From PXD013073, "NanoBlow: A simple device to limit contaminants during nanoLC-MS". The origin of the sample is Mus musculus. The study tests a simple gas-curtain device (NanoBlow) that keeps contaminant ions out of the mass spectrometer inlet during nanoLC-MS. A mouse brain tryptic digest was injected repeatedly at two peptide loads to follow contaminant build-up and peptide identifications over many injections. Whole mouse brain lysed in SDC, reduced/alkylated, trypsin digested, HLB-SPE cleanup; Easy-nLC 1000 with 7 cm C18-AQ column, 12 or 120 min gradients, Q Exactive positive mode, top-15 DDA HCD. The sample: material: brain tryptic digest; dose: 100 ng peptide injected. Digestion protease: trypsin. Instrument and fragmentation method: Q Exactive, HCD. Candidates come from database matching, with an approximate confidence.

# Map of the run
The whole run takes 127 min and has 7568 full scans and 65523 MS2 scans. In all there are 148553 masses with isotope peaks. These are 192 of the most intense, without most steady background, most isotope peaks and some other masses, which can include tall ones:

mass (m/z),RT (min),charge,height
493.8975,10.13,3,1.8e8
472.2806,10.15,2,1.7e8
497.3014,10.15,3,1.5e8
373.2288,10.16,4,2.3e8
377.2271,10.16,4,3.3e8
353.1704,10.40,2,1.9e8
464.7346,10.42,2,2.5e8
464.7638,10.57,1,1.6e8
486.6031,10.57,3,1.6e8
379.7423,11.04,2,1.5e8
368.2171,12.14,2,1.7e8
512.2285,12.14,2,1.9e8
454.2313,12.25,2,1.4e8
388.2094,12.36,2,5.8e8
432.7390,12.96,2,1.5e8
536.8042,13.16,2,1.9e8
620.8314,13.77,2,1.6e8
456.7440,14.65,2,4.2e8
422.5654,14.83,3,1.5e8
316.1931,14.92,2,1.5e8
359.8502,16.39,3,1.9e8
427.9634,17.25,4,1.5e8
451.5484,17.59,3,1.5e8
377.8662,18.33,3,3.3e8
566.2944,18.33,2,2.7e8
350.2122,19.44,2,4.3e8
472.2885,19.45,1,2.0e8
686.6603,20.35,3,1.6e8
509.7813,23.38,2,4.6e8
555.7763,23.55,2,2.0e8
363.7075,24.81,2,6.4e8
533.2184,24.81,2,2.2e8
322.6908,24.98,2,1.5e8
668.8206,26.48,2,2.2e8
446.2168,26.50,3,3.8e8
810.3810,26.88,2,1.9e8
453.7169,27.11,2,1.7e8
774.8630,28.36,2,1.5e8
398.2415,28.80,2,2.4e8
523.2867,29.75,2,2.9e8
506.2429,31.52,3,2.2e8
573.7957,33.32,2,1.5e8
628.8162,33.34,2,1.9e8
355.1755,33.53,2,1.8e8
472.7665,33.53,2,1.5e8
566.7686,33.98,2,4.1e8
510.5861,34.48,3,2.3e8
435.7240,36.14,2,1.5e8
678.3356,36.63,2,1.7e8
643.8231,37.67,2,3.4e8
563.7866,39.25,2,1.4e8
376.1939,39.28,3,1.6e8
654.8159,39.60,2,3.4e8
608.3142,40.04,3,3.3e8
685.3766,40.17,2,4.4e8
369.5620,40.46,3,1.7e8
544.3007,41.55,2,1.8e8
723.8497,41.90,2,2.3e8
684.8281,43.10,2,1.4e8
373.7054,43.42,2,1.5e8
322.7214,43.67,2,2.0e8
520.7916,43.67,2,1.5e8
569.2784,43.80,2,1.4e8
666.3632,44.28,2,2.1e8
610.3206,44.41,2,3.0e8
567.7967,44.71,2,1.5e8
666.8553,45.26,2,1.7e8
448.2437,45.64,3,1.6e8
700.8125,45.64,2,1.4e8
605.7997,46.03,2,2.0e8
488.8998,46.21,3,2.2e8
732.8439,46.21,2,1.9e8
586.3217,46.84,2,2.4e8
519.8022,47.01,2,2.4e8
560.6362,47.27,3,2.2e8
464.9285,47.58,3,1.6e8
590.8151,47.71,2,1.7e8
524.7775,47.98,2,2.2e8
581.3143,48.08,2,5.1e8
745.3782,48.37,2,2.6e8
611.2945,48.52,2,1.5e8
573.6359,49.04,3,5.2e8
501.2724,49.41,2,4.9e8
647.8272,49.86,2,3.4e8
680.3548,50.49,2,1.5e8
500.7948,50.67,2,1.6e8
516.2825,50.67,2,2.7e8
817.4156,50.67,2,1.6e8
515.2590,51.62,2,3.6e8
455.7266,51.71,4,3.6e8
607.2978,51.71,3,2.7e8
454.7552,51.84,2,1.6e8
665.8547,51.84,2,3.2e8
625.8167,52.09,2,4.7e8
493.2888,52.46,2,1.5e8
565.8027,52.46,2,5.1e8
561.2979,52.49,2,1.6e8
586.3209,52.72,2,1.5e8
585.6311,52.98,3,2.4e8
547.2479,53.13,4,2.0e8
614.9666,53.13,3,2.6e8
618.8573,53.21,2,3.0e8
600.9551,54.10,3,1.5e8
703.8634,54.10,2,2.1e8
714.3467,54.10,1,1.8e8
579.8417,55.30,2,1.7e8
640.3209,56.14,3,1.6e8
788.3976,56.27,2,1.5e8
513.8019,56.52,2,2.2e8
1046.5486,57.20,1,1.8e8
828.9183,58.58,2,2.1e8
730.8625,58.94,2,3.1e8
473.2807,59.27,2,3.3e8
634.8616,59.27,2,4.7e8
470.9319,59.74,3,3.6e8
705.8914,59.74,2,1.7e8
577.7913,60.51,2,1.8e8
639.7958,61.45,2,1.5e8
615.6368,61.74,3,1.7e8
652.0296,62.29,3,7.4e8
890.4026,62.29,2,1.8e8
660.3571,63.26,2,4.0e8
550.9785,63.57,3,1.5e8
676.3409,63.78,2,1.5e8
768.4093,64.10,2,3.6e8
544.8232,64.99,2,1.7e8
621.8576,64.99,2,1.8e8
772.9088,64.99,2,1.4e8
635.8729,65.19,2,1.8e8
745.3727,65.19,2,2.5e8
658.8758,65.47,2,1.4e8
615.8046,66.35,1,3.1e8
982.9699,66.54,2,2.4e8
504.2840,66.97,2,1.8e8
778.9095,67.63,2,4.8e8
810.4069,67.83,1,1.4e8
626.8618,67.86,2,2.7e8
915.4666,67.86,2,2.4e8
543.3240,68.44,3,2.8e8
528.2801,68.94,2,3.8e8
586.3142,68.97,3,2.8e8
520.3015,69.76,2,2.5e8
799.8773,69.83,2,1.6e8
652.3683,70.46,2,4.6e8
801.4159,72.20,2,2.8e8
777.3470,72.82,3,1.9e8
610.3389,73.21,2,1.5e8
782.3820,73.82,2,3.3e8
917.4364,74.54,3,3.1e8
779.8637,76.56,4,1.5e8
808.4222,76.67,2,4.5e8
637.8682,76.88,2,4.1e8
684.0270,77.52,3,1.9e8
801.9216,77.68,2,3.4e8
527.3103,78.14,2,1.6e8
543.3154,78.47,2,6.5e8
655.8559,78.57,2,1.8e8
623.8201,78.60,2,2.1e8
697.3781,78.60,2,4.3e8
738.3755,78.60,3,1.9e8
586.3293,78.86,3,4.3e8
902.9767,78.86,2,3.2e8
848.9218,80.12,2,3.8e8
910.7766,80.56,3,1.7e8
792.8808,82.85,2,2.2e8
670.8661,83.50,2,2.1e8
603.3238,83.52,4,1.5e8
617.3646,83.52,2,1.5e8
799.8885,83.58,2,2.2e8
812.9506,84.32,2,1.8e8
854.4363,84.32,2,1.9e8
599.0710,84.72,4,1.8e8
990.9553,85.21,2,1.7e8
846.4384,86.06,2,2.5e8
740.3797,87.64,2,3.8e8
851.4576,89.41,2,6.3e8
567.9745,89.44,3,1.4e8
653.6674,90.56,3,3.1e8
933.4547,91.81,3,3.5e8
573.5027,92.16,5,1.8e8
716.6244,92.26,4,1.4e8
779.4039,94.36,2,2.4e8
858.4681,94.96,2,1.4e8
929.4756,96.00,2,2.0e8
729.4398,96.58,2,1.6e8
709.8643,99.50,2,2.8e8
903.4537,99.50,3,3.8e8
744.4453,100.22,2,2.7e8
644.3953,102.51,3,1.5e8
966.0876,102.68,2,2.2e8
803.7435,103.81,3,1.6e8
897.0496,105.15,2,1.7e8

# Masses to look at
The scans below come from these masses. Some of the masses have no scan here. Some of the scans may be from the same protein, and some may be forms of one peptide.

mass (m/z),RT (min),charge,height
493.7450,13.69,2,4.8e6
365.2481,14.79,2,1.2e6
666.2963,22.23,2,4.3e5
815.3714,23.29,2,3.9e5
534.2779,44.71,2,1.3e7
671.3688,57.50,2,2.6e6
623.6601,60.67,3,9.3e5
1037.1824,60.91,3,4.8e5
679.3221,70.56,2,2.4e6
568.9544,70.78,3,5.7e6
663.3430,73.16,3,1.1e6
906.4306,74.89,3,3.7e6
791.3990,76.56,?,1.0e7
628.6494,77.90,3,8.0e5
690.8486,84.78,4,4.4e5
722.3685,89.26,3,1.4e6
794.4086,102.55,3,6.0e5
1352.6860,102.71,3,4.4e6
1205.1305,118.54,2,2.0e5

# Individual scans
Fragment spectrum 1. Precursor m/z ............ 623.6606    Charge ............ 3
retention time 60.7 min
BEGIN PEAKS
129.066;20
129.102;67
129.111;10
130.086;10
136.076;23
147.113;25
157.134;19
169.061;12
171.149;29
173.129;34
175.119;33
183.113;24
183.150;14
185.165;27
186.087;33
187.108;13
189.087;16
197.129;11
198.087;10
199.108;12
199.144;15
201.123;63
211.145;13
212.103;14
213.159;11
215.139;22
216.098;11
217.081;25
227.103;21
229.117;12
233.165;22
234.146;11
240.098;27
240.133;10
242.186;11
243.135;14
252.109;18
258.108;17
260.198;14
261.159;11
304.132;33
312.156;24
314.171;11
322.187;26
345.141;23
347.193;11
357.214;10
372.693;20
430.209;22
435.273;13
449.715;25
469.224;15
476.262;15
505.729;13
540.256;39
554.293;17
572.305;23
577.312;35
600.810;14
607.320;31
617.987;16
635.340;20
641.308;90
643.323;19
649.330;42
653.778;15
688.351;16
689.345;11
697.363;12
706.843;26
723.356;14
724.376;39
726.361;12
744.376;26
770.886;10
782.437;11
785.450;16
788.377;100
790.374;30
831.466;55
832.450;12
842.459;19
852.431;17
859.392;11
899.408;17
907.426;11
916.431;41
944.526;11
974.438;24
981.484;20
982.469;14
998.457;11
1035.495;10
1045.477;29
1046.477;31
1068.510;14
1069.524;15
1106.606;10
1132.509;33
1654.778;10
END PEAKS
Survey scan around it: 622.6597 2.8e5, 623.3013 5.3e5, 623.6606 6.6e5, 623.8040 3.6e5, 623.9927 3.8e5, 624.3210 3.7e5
Peak annotations: 129.07 = b2 | 175.12 = y1 | 198.09 = b3-H2O | 216.10 = b3 | 372.69 = y6 2+ | 430.21 = y7 2+ | 435.27 = y3 | 554.29 = b6-H2O | 572.31 = b6 | 600.81 = y10 2+ | 607.32 = y5 | 617.99 = prec-NH3 3+ | 649.33 = y11 2+ | 706.84 = y12 2+ | 726.36 = y6-H2O | 744.38 = y6 | 770.89 = y13 2+ | 782.44 = b8 | 859.39 = y7 | 974.44 = y8 | 1069.52 = y9-H2O
First choice: AGSLKDPLLDDHGDFIR (high)
From: Unconventional myosin-VI (Myo6, Q64331)

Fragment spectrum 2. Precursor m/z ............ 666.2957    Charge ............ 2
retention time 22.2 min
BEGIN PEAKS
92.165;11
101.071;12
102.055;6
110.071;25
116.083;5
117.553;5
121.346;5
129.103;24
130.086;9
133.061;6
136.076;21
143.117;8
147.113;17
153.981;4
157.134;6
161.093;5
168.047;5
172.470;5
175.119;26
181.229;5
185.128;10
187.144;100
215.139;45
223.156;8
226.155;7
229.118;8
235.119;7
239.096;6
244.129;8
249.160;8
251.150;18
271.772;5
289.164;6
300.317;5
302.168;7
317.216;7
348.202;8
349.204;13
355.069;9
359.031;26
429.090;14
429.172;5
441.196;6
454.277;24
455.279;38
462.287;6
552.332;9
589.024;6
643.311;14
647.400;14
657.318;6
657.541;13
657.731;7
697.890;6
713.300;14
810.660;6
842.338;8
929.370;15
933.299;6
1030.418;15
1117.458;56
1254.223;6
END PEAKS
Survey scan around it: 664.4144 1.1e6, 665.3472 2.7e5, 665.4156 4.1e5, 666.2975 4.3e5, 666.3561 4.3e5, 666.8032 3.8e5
Peak annotations: 101.07 = imm(Q) | 102.06 = imm(E) | 136.08 = imm(Y) | 175.12 = y1 | 187.14 = a2 | 215.14 = b2 | 302.17 = b3 | 713.30 = y5 | 842.34 = y6 | 929.37 = y7 | 1030.42 = y8 | 1117.46 = y9
First choice: TLSTSEQC[Carbamidomethyl]YSR (high)
From: Protein Shroom2 (Shroom2, A2ALU4)

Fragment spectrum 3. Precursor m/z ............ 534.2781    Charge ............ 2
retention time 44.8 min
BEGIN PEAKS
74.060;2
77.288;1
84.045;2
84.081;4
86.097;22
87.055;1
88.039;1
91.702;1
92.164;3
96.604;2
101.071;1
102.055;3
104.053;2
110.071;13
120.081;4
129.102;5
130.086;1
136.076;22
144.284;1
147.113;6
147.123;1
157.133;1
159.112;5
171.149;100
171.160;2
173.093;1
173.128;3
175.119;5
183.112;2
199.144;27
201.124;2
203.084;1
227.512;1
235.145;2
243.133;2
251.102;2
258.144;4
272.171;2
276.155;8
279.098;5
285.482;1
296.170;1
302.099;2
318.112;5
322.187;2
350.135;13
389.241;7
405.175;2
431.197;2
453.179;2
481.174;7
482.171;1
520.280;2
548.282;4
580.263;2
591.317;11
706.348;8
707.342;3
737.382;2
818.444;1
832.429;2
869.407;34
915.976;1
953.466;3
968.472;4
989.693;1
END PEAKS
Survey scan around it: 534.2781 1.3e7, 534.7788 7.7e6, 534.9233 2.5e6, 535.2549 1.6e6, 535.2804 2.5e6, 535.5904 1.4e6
Peak annotations: 84.05 = imm(E-H2O) | 84.08 = imm(K-NH3) | 86.10 = imm(L/I) | 88.04 = imm(D) | 102.06 = imm(E) | 104.05 = imm(M) | 129.10 = y1-H2O | 130.09 = y1-NH3 | 136.08 = imm(Y) | 147.11 = y1 | 171.15 = a2 | 199.14 = b2 | 203.08 = internal AM | 243.13 = internal IE | 251.10 = internal YD-CO | 258.14 = y2-H2O | 276.16 = y2 | 279.10 = internal YD | 318.11 = internal DAM | 350.14 = internal YDA | 389.24 = y3 | 431.20 = internal DAMI | 481.17 = internal YDAM | 520.28 = y4 | 591.32 = y5 | 706.35 = y6 | 869.41 = y7 | 968.47 = y8
First choice: VVYDAMIEK (high)
From: Receptor-type tyrosine-protein phosphatase zeta (Ptprz1, B9EKR1)

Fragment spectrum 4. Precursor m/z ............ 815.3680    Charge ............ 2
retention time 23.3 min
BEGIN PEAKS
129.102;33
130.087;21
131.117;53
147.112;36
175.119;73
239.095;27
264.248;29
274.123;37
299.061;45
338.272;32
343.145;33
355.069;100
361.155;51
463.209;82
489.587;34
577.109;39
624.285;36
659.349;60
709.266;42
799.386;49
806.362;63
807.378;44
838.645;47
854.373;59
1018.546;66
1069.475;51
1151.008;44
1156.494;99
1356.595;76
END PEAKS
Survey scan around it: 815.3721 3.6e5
Peak annotations: 129.10 = y1-H2O | 130.09 = y1-NH3 | 147.11 = y1 | 274.12 = b2 | 343.15 = b3-H2O | 361.16 = b3 | 624.29 = y6 | 806.36 = prec-H2O 2+ | 854.37 = y8 | 1069.48 = y10 | 1156.49 = y11 | 1356.60 = y13
First choice: LC[Carbamidomethyl]SLSSQTESSSSEK (high)
From: HECT domain E3 ubiquitin protein ligase 4 (Hectd4, E9Q2E4)

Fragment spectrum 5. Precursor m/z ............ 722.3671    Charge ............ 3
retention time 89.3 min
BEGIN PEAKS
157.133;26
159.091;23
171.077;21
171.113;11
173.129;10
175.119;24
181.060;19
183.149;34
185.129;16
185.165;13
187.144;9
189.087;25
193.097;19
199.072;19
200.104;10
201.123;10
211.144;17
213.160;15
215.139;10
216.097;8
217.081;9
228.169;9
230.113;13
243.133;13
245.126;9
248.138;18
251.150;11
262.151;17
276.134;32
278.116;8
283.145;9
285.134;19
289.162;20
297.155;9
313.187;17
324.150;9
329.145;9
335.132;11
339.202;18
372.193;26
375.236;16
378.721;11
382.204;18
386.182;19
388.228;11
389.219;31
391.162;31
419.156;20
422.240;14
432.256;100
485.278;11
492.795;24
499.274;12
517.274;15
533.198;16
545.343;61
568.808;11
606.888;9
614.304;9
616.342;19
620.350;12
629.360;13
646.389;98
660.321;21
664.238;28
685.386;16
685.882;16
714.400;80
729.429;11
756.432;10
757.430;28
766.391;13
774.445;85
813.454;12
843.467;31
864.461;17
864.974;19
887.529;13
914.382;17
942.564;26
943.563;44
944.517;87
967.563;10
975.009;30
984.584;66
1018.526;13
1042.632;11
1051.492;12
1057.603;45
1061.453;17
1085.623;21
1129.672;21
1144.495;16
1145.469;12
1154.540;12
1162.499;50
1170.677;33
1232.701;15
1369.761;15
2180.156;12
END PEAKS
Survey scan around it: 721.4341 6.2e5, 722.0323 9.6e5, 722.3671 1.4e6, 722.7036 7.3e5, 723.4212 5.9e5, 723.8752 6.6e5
Peak annotations: 175.12 = y1 | 189.09 = a2 | 199.07 = b2-H2O | 217.08 = b2 | 245.13 = y2-NH3 | 262.15 = y2 | 339.20 = internal PLQ | 375.24 = y3 | 378.72 = y7-H2O 2+ | 386.18 = internal HFT | 419.16 = b4-H2O | 432.26 = y4 | 492.80 = y9 2+ | 533.20 = b5-H2O | 545.34 = y5 | 629.36 = y6-NH3 | 646.39 = y6 | 664.24 = b6-H2O | 685.39 = y12 2+ | 685.88 = y12 2+ isotope | 756.43 = y7-H2O | 757.43 = y7-H2O isotope | 774.45 = y7 | 864.46 = y15 2+ | 887.53 = y8 | 914.38 = b8-H2O | 967.56 = y9-NH3 | 984.58 = y9 | 1061.45 = b9-H2O | 1085.62 = y10 | 1162.50 = b10-H2O | 1232.70 = y11 | 1369.76 = y12
First choice: ESGYNMIHFTPLQTLGLSR selected as M+1 (fairly high)
From: Glycogen debranching enzyme (Agl, F8VPN4)

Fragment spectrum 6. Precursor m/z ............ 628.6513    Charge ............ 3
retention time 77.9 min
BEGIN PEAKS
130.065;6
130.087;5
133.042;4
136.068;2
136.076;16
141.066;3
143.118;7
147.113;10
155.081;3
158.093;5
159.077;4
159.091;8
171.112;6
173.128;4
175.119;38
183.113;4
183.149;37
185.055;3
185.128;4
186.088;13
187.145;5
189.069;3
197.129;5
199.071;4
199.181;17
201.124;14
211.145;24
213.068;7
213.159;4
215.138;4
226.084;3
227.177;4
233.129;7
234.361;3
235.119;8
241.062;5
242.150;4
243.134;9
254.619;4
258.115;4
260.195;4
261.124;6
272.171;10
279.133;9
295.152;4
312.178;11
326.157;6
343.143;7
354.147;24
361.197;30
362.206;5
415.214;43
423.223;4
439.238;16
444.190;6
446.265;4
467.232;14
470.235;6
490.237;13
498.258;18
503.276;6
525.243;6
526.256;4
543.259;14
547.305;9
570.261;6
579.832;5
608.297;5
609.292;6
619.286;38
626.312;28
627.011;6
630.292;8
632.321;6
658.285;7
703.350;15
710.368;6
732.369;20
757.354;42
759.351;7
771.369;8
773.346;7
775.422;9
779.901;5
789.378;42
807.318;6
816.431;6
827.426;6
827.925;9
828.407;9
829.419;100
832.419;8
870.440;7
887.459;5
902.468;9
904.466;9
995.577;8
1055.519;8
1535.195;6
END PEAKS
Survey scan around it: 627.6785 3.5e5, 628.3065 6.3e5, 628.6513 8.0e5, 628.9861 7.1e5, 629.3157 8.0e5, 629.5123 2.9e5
Peak annotations: 158.09 = y1-NH3 | 159.09 = imm(W) | 175.12 = y1 | 197.13 = b2 | 343.14 = internal PMN | 361.20 = y2 | 415.21 = y6 2+ | 444.19 = internal PMNT | 470.24 = y7-H2O 2+ | 490.24 = y3 | 525.24 = b5-H2O | 543.26 = b5 | 619.29 = y4 | 658.29 = internal PMNTVD | 732.37 = y5 | 757.35 = b7 | 829.42 = y6 | 870.44 = b8 | 1055.52 = b10
First choice: VPMNTVDLGQPIEEWR (high)
From: Synaptotagmin-2 (Syt2, P46097)

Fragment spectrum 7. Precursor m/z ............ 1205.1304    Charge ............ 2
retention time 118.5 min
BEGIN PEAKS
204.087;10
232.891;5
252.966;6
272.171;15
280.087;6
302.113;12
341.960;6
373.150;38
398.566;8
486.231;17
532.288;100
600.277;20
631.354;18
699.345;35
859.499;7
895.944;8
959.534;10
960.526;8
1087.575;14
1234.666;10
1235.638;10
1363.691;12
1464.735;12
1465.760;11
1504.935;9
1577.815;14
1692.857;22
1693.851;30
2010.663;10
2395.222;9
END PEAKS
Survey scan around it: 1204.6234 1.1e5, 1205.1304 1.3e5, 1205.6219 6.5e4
Peak annotations: 272.17 = y2 | 302.11 = b3-H2O | 373.15 = b4-H2O | 486.23 = b5-H2O | 532.29 = y4 | 600.28 = b6-H2O | 631.35 = y5 | 699.35 = b7-H2O | 959.53 = y8 | 1087.58 = y9 | 1234.67 = y10 | 1363.69 = y11 | 1464.74 = y12 | 1577.82 = y13 | 1692.86 = y14 | 1693.85 = y14 isotope
First choice: FDGALNVDLTEFQTNLVPYPR (fairly high)
From: Tubulin alpha-1A chain (Tuba1a, P68369) (or a close relative)

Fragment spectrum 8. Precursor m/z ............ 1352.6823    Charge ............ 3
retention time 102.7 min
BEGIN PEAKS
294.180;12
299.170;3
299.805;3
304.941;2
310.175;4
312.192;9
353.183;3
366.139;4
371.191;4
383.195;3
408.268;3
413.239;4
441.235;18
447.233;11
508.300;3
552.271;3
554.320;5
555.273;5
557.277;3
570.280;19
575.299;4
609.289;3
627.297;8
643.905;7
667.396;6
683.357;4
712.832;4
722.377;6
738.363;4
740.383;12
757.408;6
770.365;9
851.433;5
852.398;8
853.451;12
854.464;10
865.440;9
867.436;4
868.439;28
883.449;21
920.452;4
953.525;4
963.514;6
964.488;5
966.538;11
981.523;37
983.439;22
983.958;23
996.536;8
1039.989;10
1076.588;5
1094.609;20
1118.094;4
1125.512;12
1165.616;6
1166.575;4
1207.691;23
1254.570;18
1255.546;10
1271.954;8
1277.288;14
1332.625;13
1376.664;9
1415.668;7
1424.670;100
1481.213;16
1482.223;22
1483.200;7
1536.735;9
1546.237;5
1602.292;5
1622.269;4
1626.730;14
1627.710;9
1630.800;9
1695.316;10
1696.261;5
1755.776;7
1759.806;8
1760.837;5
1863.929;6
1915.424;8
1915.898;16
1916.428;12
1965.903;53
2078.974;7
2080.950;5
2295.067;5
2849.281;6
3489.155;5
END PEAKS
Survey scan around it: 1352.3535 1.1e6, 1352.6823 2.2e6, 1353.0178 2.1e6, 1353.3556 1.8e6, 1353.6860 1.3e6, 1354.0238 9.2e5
Peak annotations: 294.18 = internal IPT-H2O | 299.17 = internal GLQ | 310.18 = y2 | 312.19 = internal IPT | 371.19 = internal PTAT | 441.24 = internal PTLE | 447.23 = y3 | 555.27 = internal PSPTAT | 570.28 = internal PTLEE | 575.30 = y4 | 627.30 = internal PTLEEG | 667.40 = b6 | 712.83 = y11 2+ | 738.36 = y5 | 852.40 = y6 | 853.45 = b8 | 966.54 = b9 | 983.44 = y16 2+ | 1039.99 = y17 2+ | 1076.59 = b10-H2O | 1094.61 = b10 | 1125.51 = y8 | 1207.69 = b11 | 1254.57 = y9 | 1277.29 = y34 3+ | 1376.66 = y24 2+ | 1424.67 = y11 | 1536.74 = y27-H2O 2+ | 1602.29 = y28 2+ | 1622.27 = y29-NH3 2+ | 1626.73 = y13 | 1630.80 = y29 2+ | 1695.32 = y30 2+ | 1755.78 = y14 | 1759.81 = y31 2+ | 1915.42 = y34 2+ | 1965.90 = y16 | 2078.97 = y17 | 2295.07 = y19 | 2849.28 = y25
First choice: IIPTLEEGLQLPSPTATSQ[Deamidated]LPLESDAVEC[Carbamidomethyl]LNYQHYK (medium) or IIPTLEEGLQLPSPTATSQLPLESDAVEC[Carbamidomethyl]LNYQHYK selected as M+1 (very low)
From: Heterogeneous nuclear ribonucleoprotein K (Hnrnpk, P61979)

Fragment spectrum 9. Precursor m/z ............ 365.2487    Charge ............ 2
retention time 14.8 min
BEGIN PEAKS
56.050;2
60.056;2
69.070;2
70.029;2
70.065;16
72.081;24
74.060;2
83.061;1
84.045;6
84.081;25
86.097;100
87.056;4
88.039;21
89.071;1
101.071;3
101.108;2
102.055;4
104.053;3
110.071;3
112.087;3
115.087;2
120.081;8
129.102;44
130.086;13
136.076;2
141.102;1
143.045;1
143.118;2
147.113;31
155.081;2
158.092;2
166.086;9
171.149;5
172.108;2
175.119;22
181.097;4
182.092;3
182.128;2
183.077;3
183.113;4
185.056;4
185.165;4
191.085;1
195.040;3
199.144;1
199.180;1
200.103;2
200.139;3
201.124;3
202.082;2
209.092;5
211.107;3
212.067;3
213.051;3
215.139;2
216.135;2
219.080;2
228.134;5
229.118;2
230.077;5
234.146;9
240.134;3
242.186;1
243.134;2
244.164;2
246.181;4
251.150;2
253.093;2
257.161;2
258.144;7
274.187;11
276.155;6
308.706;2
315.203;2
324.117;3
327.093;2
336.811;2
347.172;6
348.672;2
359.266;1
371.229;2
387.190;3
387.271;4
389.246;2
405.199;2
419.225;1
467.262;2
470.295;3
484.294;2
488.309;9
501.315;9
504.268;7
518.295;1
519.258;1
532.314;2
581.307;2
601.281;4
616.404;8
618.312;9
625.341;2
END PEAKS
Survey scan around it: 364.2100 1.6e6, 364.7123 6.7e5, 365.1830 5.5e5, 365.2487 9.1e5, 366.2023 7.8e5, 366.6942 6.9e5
Peak annotations: 72.08 = imm(V) | 84.08 = imm(K-NH3) | 86.10 = imm(L/I) | 101.11 = imm(K) | 129.10 = y1-H2O | 130.09 = y1-NH3 | 147.11 = y1 | 183.11 = b2-H2O | 201.12 = b2 | 240.13 = b3-H2O | 242.19 = y2-H2O | 258.14 = b3 | 359.27 = y3 | 371.23 = b4 | 470.30 = b5
First choice: SLGLVLK (medium)
From: MKIAA0345 protein (Pcdha3, Q6ZQD4), if the peptide is right

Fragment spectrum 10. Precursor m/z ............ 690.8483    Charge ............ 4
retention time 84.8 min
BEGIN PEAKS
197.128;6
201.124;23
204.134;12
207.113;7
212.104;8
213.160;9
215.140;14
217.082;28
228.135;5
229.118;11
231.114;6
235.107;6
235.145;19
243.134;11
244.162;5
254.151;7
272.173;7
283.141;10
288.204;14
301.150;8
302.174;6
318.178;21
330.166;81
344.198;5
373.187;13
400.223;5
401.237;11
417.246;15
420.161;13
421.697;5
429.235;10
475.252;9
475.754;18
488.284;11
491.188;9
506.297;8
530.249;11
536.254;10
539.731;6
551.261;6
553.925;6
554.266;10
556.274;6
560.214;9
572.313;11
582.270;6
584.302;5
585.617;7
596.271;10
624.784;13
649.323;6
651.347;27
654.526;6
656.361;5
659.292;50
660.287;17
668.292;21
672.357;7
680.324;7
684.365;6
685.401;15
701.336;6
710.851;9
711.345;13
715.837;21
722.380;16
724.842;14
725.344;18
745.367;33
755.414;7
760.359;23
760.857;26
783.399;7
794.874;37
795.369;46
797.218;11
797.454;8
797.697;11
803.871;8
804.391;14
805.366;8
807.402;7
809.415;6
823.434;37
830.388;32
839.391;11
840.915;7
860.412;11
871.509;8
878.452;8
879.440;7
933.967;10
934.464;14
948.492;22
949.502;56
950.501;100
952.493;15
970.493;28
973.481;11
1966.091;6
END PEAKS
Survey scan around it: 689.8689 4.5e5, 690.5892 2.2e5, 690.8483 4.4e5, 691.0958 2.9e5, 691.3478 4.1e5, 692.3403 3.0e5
Peak annotations: 204.13 = y2 | 301.15 = y3-NH3 | 318.18 = y3 | 400.22 = y4-NH3 | 417.25 = y4 | 488.28 = y5 | 536.25 = b15 3+ | 539.73 = b9 2+ | 596.27 = b10 2+ | 624.78 = b11 2+ | 651.35 = y6 | 659.29 = b12-H2O 2+ | 668.29 = b12 2+ | 680.32 = b19 3+ | 715.84 = b13-H2O 2+ | 722.38 = y7 | 724.84 = b13 2+ | 725.34 = b13 2+ isotope | 760.36 = b14 2+ | 760.86 = b14 2+ isotope | 794.87 = b15-H2O 2+ | 795.37 = b15-H2O 2+ isotope | 803.87 = b15 2+ | 823.43 = y8 | 830.39 = b16-H2O 2+ | 839.39 = b16 2+ | 952.49 = y9-H2O | 970.49 = y9
First choice: M[Oxidation]THHHPTGYLGSLASALFTAYAVNGK (high)
From: ADP-ribosylhydrolase ARH1 (Adprh, P54923)

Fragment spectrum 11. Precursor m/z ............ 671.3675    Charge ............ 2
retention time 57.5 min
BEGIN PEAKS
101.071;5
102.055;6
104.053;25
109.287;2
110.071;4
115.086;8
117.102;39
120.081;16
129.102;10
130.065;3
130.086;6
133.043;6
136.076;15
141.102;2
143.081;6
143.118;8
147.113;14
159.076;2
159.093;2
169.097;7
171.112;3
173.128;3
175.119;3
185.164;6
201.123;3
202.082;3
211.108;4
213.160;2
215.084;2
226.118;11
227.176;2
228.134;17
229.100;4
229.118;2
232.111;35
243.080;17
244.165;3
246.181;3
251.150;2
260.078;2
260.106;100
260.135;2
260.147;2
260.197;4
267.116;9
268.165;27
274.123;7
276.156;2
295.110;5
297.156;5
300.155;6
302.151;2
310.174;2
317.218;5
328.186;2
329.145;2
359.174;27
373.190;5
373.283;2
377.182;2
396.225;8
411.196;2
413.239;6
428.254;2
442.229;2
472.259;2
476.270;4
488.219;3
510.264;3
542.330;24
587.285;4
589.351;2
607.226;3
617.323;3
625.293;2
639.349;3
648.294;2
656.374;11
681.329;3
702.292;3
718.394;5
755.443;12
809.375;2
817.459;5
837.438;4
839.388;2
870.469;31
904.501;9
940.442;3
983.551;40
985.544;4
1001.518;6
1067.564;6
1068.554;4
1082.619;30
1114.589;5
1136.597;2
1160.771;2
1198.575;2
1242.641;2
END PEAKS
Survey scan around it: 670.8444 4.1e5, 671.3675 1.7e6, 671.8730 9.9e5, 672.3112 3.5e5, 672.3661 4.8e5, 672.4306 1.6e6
Peak annotations: 101.07 = imm(Q) | 129.10 = y1-H2O | 130.09 = y1-NH3 | 133.04 = imm(C(cam)) | 143.12 = internal AV-CO | 147.11 = y1 | 171.11 = internal AV | 185.16 = internal VL-CO | 201.12 = internal LD-CO | 213.16 = internal VL | 226.12 = internal PQ | 229.12 = internal LD | 232.11 = a2 | 246.18 = y2 | 260.11 = b2 | 297.16 = internal PQA | 317.22 = y3 | 328.19 = internal VLD | 329.15 = internal DVN | 359.17 = b3 | 373.19 = internal C[Carbamidomethyl]VL | 396.23 = internal PQAV | 411.20 = internal NPQA | 428.25 = y4-NH3 | 442.23 = internal LDVN | 472.26 = b4 | 488.22 = internal C[Carbamidomethyl]VLD | 542.33 = y5 | 587.29 = b5 | 639.35 = y6-NH3 | 656.37 = y6 | 755.44 = y7 | 870.47 = y8 | 983.55 = y9 | 1082.62 = y10 | 1242.64 = y11
First choice: VC[Carbamidomethyl]VLDVNPQAVK (high)
From: MAGUK p55 subfamily member 2 (Mpp2, Q9WV34)

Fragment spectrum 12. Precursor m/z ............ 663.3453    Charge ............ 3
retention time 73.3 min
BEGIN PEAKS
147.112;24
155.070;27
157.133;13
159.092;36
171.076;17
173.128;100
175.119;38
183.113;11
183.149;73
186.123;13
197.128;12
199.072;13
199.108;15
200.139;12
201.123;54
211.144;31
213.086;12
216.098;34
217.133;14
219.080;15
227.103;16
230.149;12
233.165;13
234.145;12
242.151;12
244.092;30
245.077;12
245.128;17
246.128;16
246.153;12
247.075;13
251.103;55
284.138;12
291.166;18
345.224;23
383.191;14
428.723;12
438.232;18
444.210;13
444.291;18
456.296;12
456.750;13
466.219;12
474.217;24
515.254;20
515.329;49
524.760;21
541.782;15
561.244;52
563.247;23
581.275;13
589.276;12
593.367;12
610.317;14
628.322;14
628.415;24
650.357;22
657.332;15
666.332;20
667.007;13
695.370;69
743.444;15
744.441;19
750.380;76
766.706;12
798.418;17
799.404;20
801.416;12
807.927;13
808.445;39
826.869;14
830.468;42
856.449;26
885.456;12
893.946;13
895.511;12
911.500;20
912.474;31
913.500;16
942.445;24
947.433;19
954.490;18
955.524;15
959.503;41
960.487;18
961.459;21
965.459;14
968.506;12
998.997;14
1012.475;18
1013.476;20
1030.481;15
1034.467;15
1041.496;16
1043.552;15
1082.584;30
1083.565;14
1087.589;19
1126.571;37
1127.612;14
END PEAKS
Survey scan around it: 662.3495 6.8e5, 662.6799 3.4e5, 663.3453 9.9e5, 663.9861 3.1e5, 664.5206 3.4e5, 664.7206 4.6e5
Peak annotations: 173.13 = a2 | 175.12 = y1 | 183.11 = b2-H2O | 201.12 = b2 | 246.15 = y2 | 345.22 = y3 | 444.21 = b4 | 444.29 = y4 | 515.25 = b5 | 515.33 = y5 | 610.32 = b6-H2O | 628.32 = b6 | 628.42 = y6 | 657.33 = prec-H2O 3+ | 743.44 = y7 | 830.47 = y8 | 885.46 = y17-H2O 2+ | 959.50 = y9 | 1012.48 = b10-NH3 | 1013.48 = b10-NH3 isotope | 1087.59 = y10
First choice: TVQDALSSVQESDIAVVAR (high)
From: Apolipoprotein C-III (Apoc3, P33622)

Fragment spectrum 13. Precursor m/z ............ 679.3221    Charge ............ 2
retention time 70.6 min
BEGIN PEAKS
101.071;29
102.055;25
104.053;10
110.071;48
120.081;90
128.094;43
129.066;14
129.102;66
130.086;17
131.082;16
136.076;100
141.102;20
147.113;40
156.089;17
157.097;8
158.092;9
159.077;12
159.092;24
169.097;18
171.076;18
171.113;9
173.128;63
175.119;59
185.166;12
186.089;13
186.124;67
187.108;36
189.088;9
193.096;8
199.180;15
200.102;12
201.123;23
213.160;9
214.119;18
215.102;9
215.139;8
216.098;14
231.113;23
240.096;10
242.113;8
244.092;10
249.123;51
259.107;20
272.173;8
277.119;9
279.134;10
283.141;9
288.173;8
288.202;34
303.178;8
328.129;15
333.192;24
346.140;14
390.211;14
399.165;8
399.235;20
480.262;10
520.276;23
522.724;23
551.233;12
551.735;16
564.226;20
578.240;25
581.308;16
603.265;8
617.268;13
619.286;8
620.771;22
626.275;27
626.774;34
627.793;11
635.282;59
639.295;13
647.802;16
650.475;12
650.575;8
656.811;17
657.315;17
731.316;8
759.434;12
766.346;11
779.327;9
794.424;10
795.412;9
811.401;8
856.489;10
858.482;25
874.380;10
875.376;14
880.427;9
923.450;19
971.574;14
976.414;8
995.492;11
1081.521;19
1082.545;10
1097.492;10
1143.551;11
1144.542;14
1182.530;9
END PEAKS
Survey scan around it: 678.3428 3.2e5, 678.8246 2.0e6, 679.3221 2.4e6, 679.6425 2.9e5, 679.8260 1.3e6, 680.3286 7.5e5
Peak annotations: 102.06 = a1 | 120.08 = imm(F) | 129.10 = y1-H2O | 130.09 = y1-NH3 | 147.11 = y1 | 159.09 = imm(W) | 249.12 = a2 | 259.11 = b2-H2O | 277.12 = b2 | 333.19 = y2 | 346.14 = b3-H2O | 480.26 = y3 | 564.23 = b5 | 581.31 = y4 | 794.42 = y6 | 923.45 = y7 | 1081.52 = y9
First choice: EFSAENVTFWK (high)
From: Regulator of G-protein signaling 14 (Rgs14, P97492)

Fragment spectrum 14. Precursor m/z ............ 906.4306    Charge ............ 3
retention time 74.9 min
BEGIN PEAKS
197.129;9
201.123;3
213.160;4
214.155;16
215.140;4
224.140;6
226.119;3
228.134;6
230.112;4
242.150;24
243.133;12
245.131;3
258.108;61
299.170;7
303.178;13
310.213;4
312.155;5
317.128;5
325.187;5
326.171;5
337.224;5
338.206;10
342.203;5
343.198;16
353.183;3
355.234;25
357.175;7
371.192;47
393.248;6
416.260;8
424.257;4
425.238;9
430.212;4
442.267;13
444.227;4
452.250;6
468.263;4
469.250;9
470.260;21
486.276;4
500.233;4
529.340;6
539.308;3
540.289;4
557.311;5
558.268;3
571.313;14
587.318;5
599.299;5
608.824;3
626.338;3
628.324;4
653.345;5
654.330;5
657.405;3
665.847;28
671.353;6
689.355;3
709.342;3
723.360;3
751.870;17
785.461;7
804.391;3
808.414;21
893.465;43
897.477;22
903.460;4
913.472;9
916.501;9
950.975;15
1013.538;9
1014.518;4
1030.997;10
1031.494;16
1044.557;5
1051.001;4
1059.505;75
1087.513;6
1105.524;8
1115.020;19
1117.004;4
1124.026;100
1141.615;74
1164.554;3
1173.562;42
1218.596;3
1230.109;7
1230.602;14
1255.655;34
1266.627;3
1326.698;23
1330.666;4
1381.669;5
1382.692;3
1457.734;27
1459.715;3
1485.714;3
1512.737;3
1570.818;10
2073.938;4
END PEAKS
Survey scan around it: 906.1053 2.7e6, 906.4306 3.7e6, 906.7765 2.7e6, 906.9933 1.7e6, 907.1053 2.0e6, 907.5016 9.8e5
Peak annotations: 201.12 = internal LS | 213.16 = internal LV | 215.14 = internal EL-CO | 226.12 = internal QP | 230.11 = a3 | 243.13 = internal EL | 258.11 = b3 | 342.20 = internal ELV | 343.20 = a4 | 353.18 = b4-H2O | 371.19 = b4 | 442.27 = a5 | 452.25 = b5-H2O | 470.26 = b5 | 587.32 = y5 | 599.30 = b6 | 608.82 = y10 2+ | 665.85 = y11 2+ | 723.36 = y12 2+ | 751.87 = y13 2+ | 808.41 = y14 2+ | 893.47 = y16 2+ | 913.47 = y8 | 950.98 = y17 2+ | 1031.00 = y18 2+ | 1031.49 = y18 2+ isotope | 1051.00 = y19-NH3 2+ | 1059.51 = y19 2+ | 1115.02 = y20-H2O 2+ | 1124.03 = y20 2+ | 1164.55 = y21-H2O 2+ | 1173.56 = y21 2+ | 1230.11 = y22 2+ | 1230.60 = y22 2+ isotope | 1485.71 = y13-NH3
First choice: GAELVEGC[Carbamidomethyl]DGILGDNFRPTQPLSDR selected as M+1 (medium)
From: Carbonic anhydrase-related protein (Ca8, P28651), if the peptide is right

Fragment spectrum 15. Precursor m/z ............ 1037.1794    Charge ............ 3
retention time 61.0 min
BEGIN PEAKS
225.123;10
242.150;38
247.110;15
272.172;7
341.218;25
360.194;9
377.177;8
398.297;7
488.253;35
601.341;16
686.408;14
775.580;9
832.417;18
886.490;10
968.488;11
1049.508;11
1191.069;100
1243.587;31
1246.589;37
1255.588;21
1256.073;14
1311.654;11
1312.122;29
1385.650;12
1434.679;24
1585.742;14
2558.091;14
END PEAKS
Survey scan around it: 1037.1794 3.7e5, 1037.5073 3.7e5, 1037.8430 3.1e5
Peak annotations: 225.12 = b2-NH3 | 242.15 = b2 | 247.11 = internal VM[Oxidation] | 341.22 = b3 | 360.19 = internal VM[Oxidation]I | 488.25 = b4 | 601.34 = b5 | 832.42 = y9 | 968.49 = y19-NH3 2+ | 1191.07 = y23 2+ | 1243.59 = y13 | 1246.59 = y24-NH3 2+ | 1311.65 = y25 2+ | 1434.68 = y27 2+
First choice: LQVM[Oxidation]IQPSEDIVRPEN[Deamidated]GPEQPQAGSSASK (medium)
From: Sodium- and chloride-dependent GABA transporter 1 (Slc6a1, P31648), if the peptide is right

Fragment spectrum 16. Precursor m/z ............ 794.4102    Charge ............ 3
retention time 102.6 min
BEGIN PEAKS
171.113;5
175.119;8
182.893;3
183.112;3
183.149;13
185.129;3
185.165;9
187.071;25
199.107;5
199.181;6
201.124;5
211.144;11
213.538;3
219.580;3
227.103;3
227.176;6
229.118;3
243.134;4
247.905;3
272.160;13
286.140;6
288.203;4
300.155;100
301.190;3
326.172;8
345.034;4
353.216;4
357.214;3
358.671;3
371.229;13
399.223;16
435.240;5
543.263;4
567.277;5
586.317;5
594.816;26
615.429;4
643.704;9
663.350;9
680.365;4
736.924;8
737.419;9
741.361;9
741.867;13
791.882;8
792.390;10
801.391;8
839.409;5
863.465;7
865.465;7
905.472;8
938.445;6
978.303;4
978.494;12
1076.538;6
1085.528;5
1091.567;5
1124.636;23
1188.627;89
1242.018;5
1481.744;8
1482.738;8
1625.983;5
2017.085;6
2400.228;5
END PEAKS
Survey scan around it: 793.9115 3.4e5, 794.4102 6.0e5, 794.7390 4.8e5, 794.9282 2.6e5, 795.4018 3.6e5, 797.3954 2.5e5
Peak annotations: 171.11 = a2 | 175.12 = y1 | 199.11 = b2 | 272.16 = a3 | 300.16 = b3 | 543.26 = y9 2+ | 567.28 = y5 | 741.36 = y13 2+ | 741.87 = y13 2+ isotope | 791.88 = y14 2+ | 792.39 = y14 2+ isotope | 801.39 = y7 | 839.41 = y15-H2O 2+ | 938.45 = y8 | 1085.53 = y9 | 1481.74 = y13 | 1482.74 = y13 isotope
First choice: TPTC[Carbamidomethyl]LLLTPEGIFHSFGYTAR (fairly high)
From: Heat shock 70 kDa protein 12B (Hspa12b, Q9CZJ2)

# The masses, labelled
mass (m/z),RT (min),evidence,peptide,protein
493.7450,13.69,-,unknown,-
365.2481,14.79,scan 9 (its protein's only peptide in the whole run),SLGLVLK (uncertain),"Pcdha3, if the peptide is right (rests on one peptide)"
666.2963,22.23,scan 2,TLSTSEQC[Carbamidomethyl]YSR,Shroom2
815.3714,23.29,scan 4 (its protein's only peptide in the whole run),LC[Carbamidomethyl]SLSSQTESSSSEK,Hectd4 (rests on one peptide)
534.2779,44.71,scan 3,VVYDAMIEK,Ptprz1
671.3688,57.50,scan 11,VC[Carbamidomethyl]VLDVNPQAVK,Mpp2
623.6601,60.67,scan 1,AGSLKDPLLDDHGDFIR,Myo6
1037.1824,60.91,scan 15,LQVM[Oxidation]IQPSEDIVRPEN[Deamidated]GPEQPQAGSSASK (uncertain),"Slc6a1, if the peptide is right"
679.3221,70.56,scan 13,EFSAENVTFWK,Rgs14
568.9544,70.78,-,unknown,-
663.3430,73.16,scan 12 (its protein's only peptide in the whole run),TVQDALSSVQESDIAVVAR,Apoc3 (rests on one peptide)
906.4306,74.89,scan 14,GAELVEGC[Carbamidomethyl]DGILGDNFRPTQPLSDR selected as M+1 (uncertain),"Ca8, if the peptide is right"
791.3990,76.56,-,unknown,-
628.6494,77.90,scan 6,VPMNTVDLGQPIEEWR,Syt2
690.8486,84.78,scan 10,M[Oxidation]THHHPTGYLGSLASALFTAYAVNGK,Adprh
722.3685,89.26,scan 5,ESGYNMIHFTPLQTLGLSR selected as M+1,Agl
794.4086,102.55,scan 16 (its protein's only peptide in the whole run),TPTC[Carbamidomethyl]LLLTPEGIFHSFGYTAR,Hspa12b (rests on one peptide)
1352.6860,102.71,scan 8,IIPTLEEGLQLPSPTATSQ[Deamidated]LPLESDAVEC[Carbamidomethyl]LNYQHYK (uncertain),Hnrnpk
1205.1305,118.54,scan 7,FDGALNVDLTEFQTNLVPYPR,Tuba1a (or a close relative)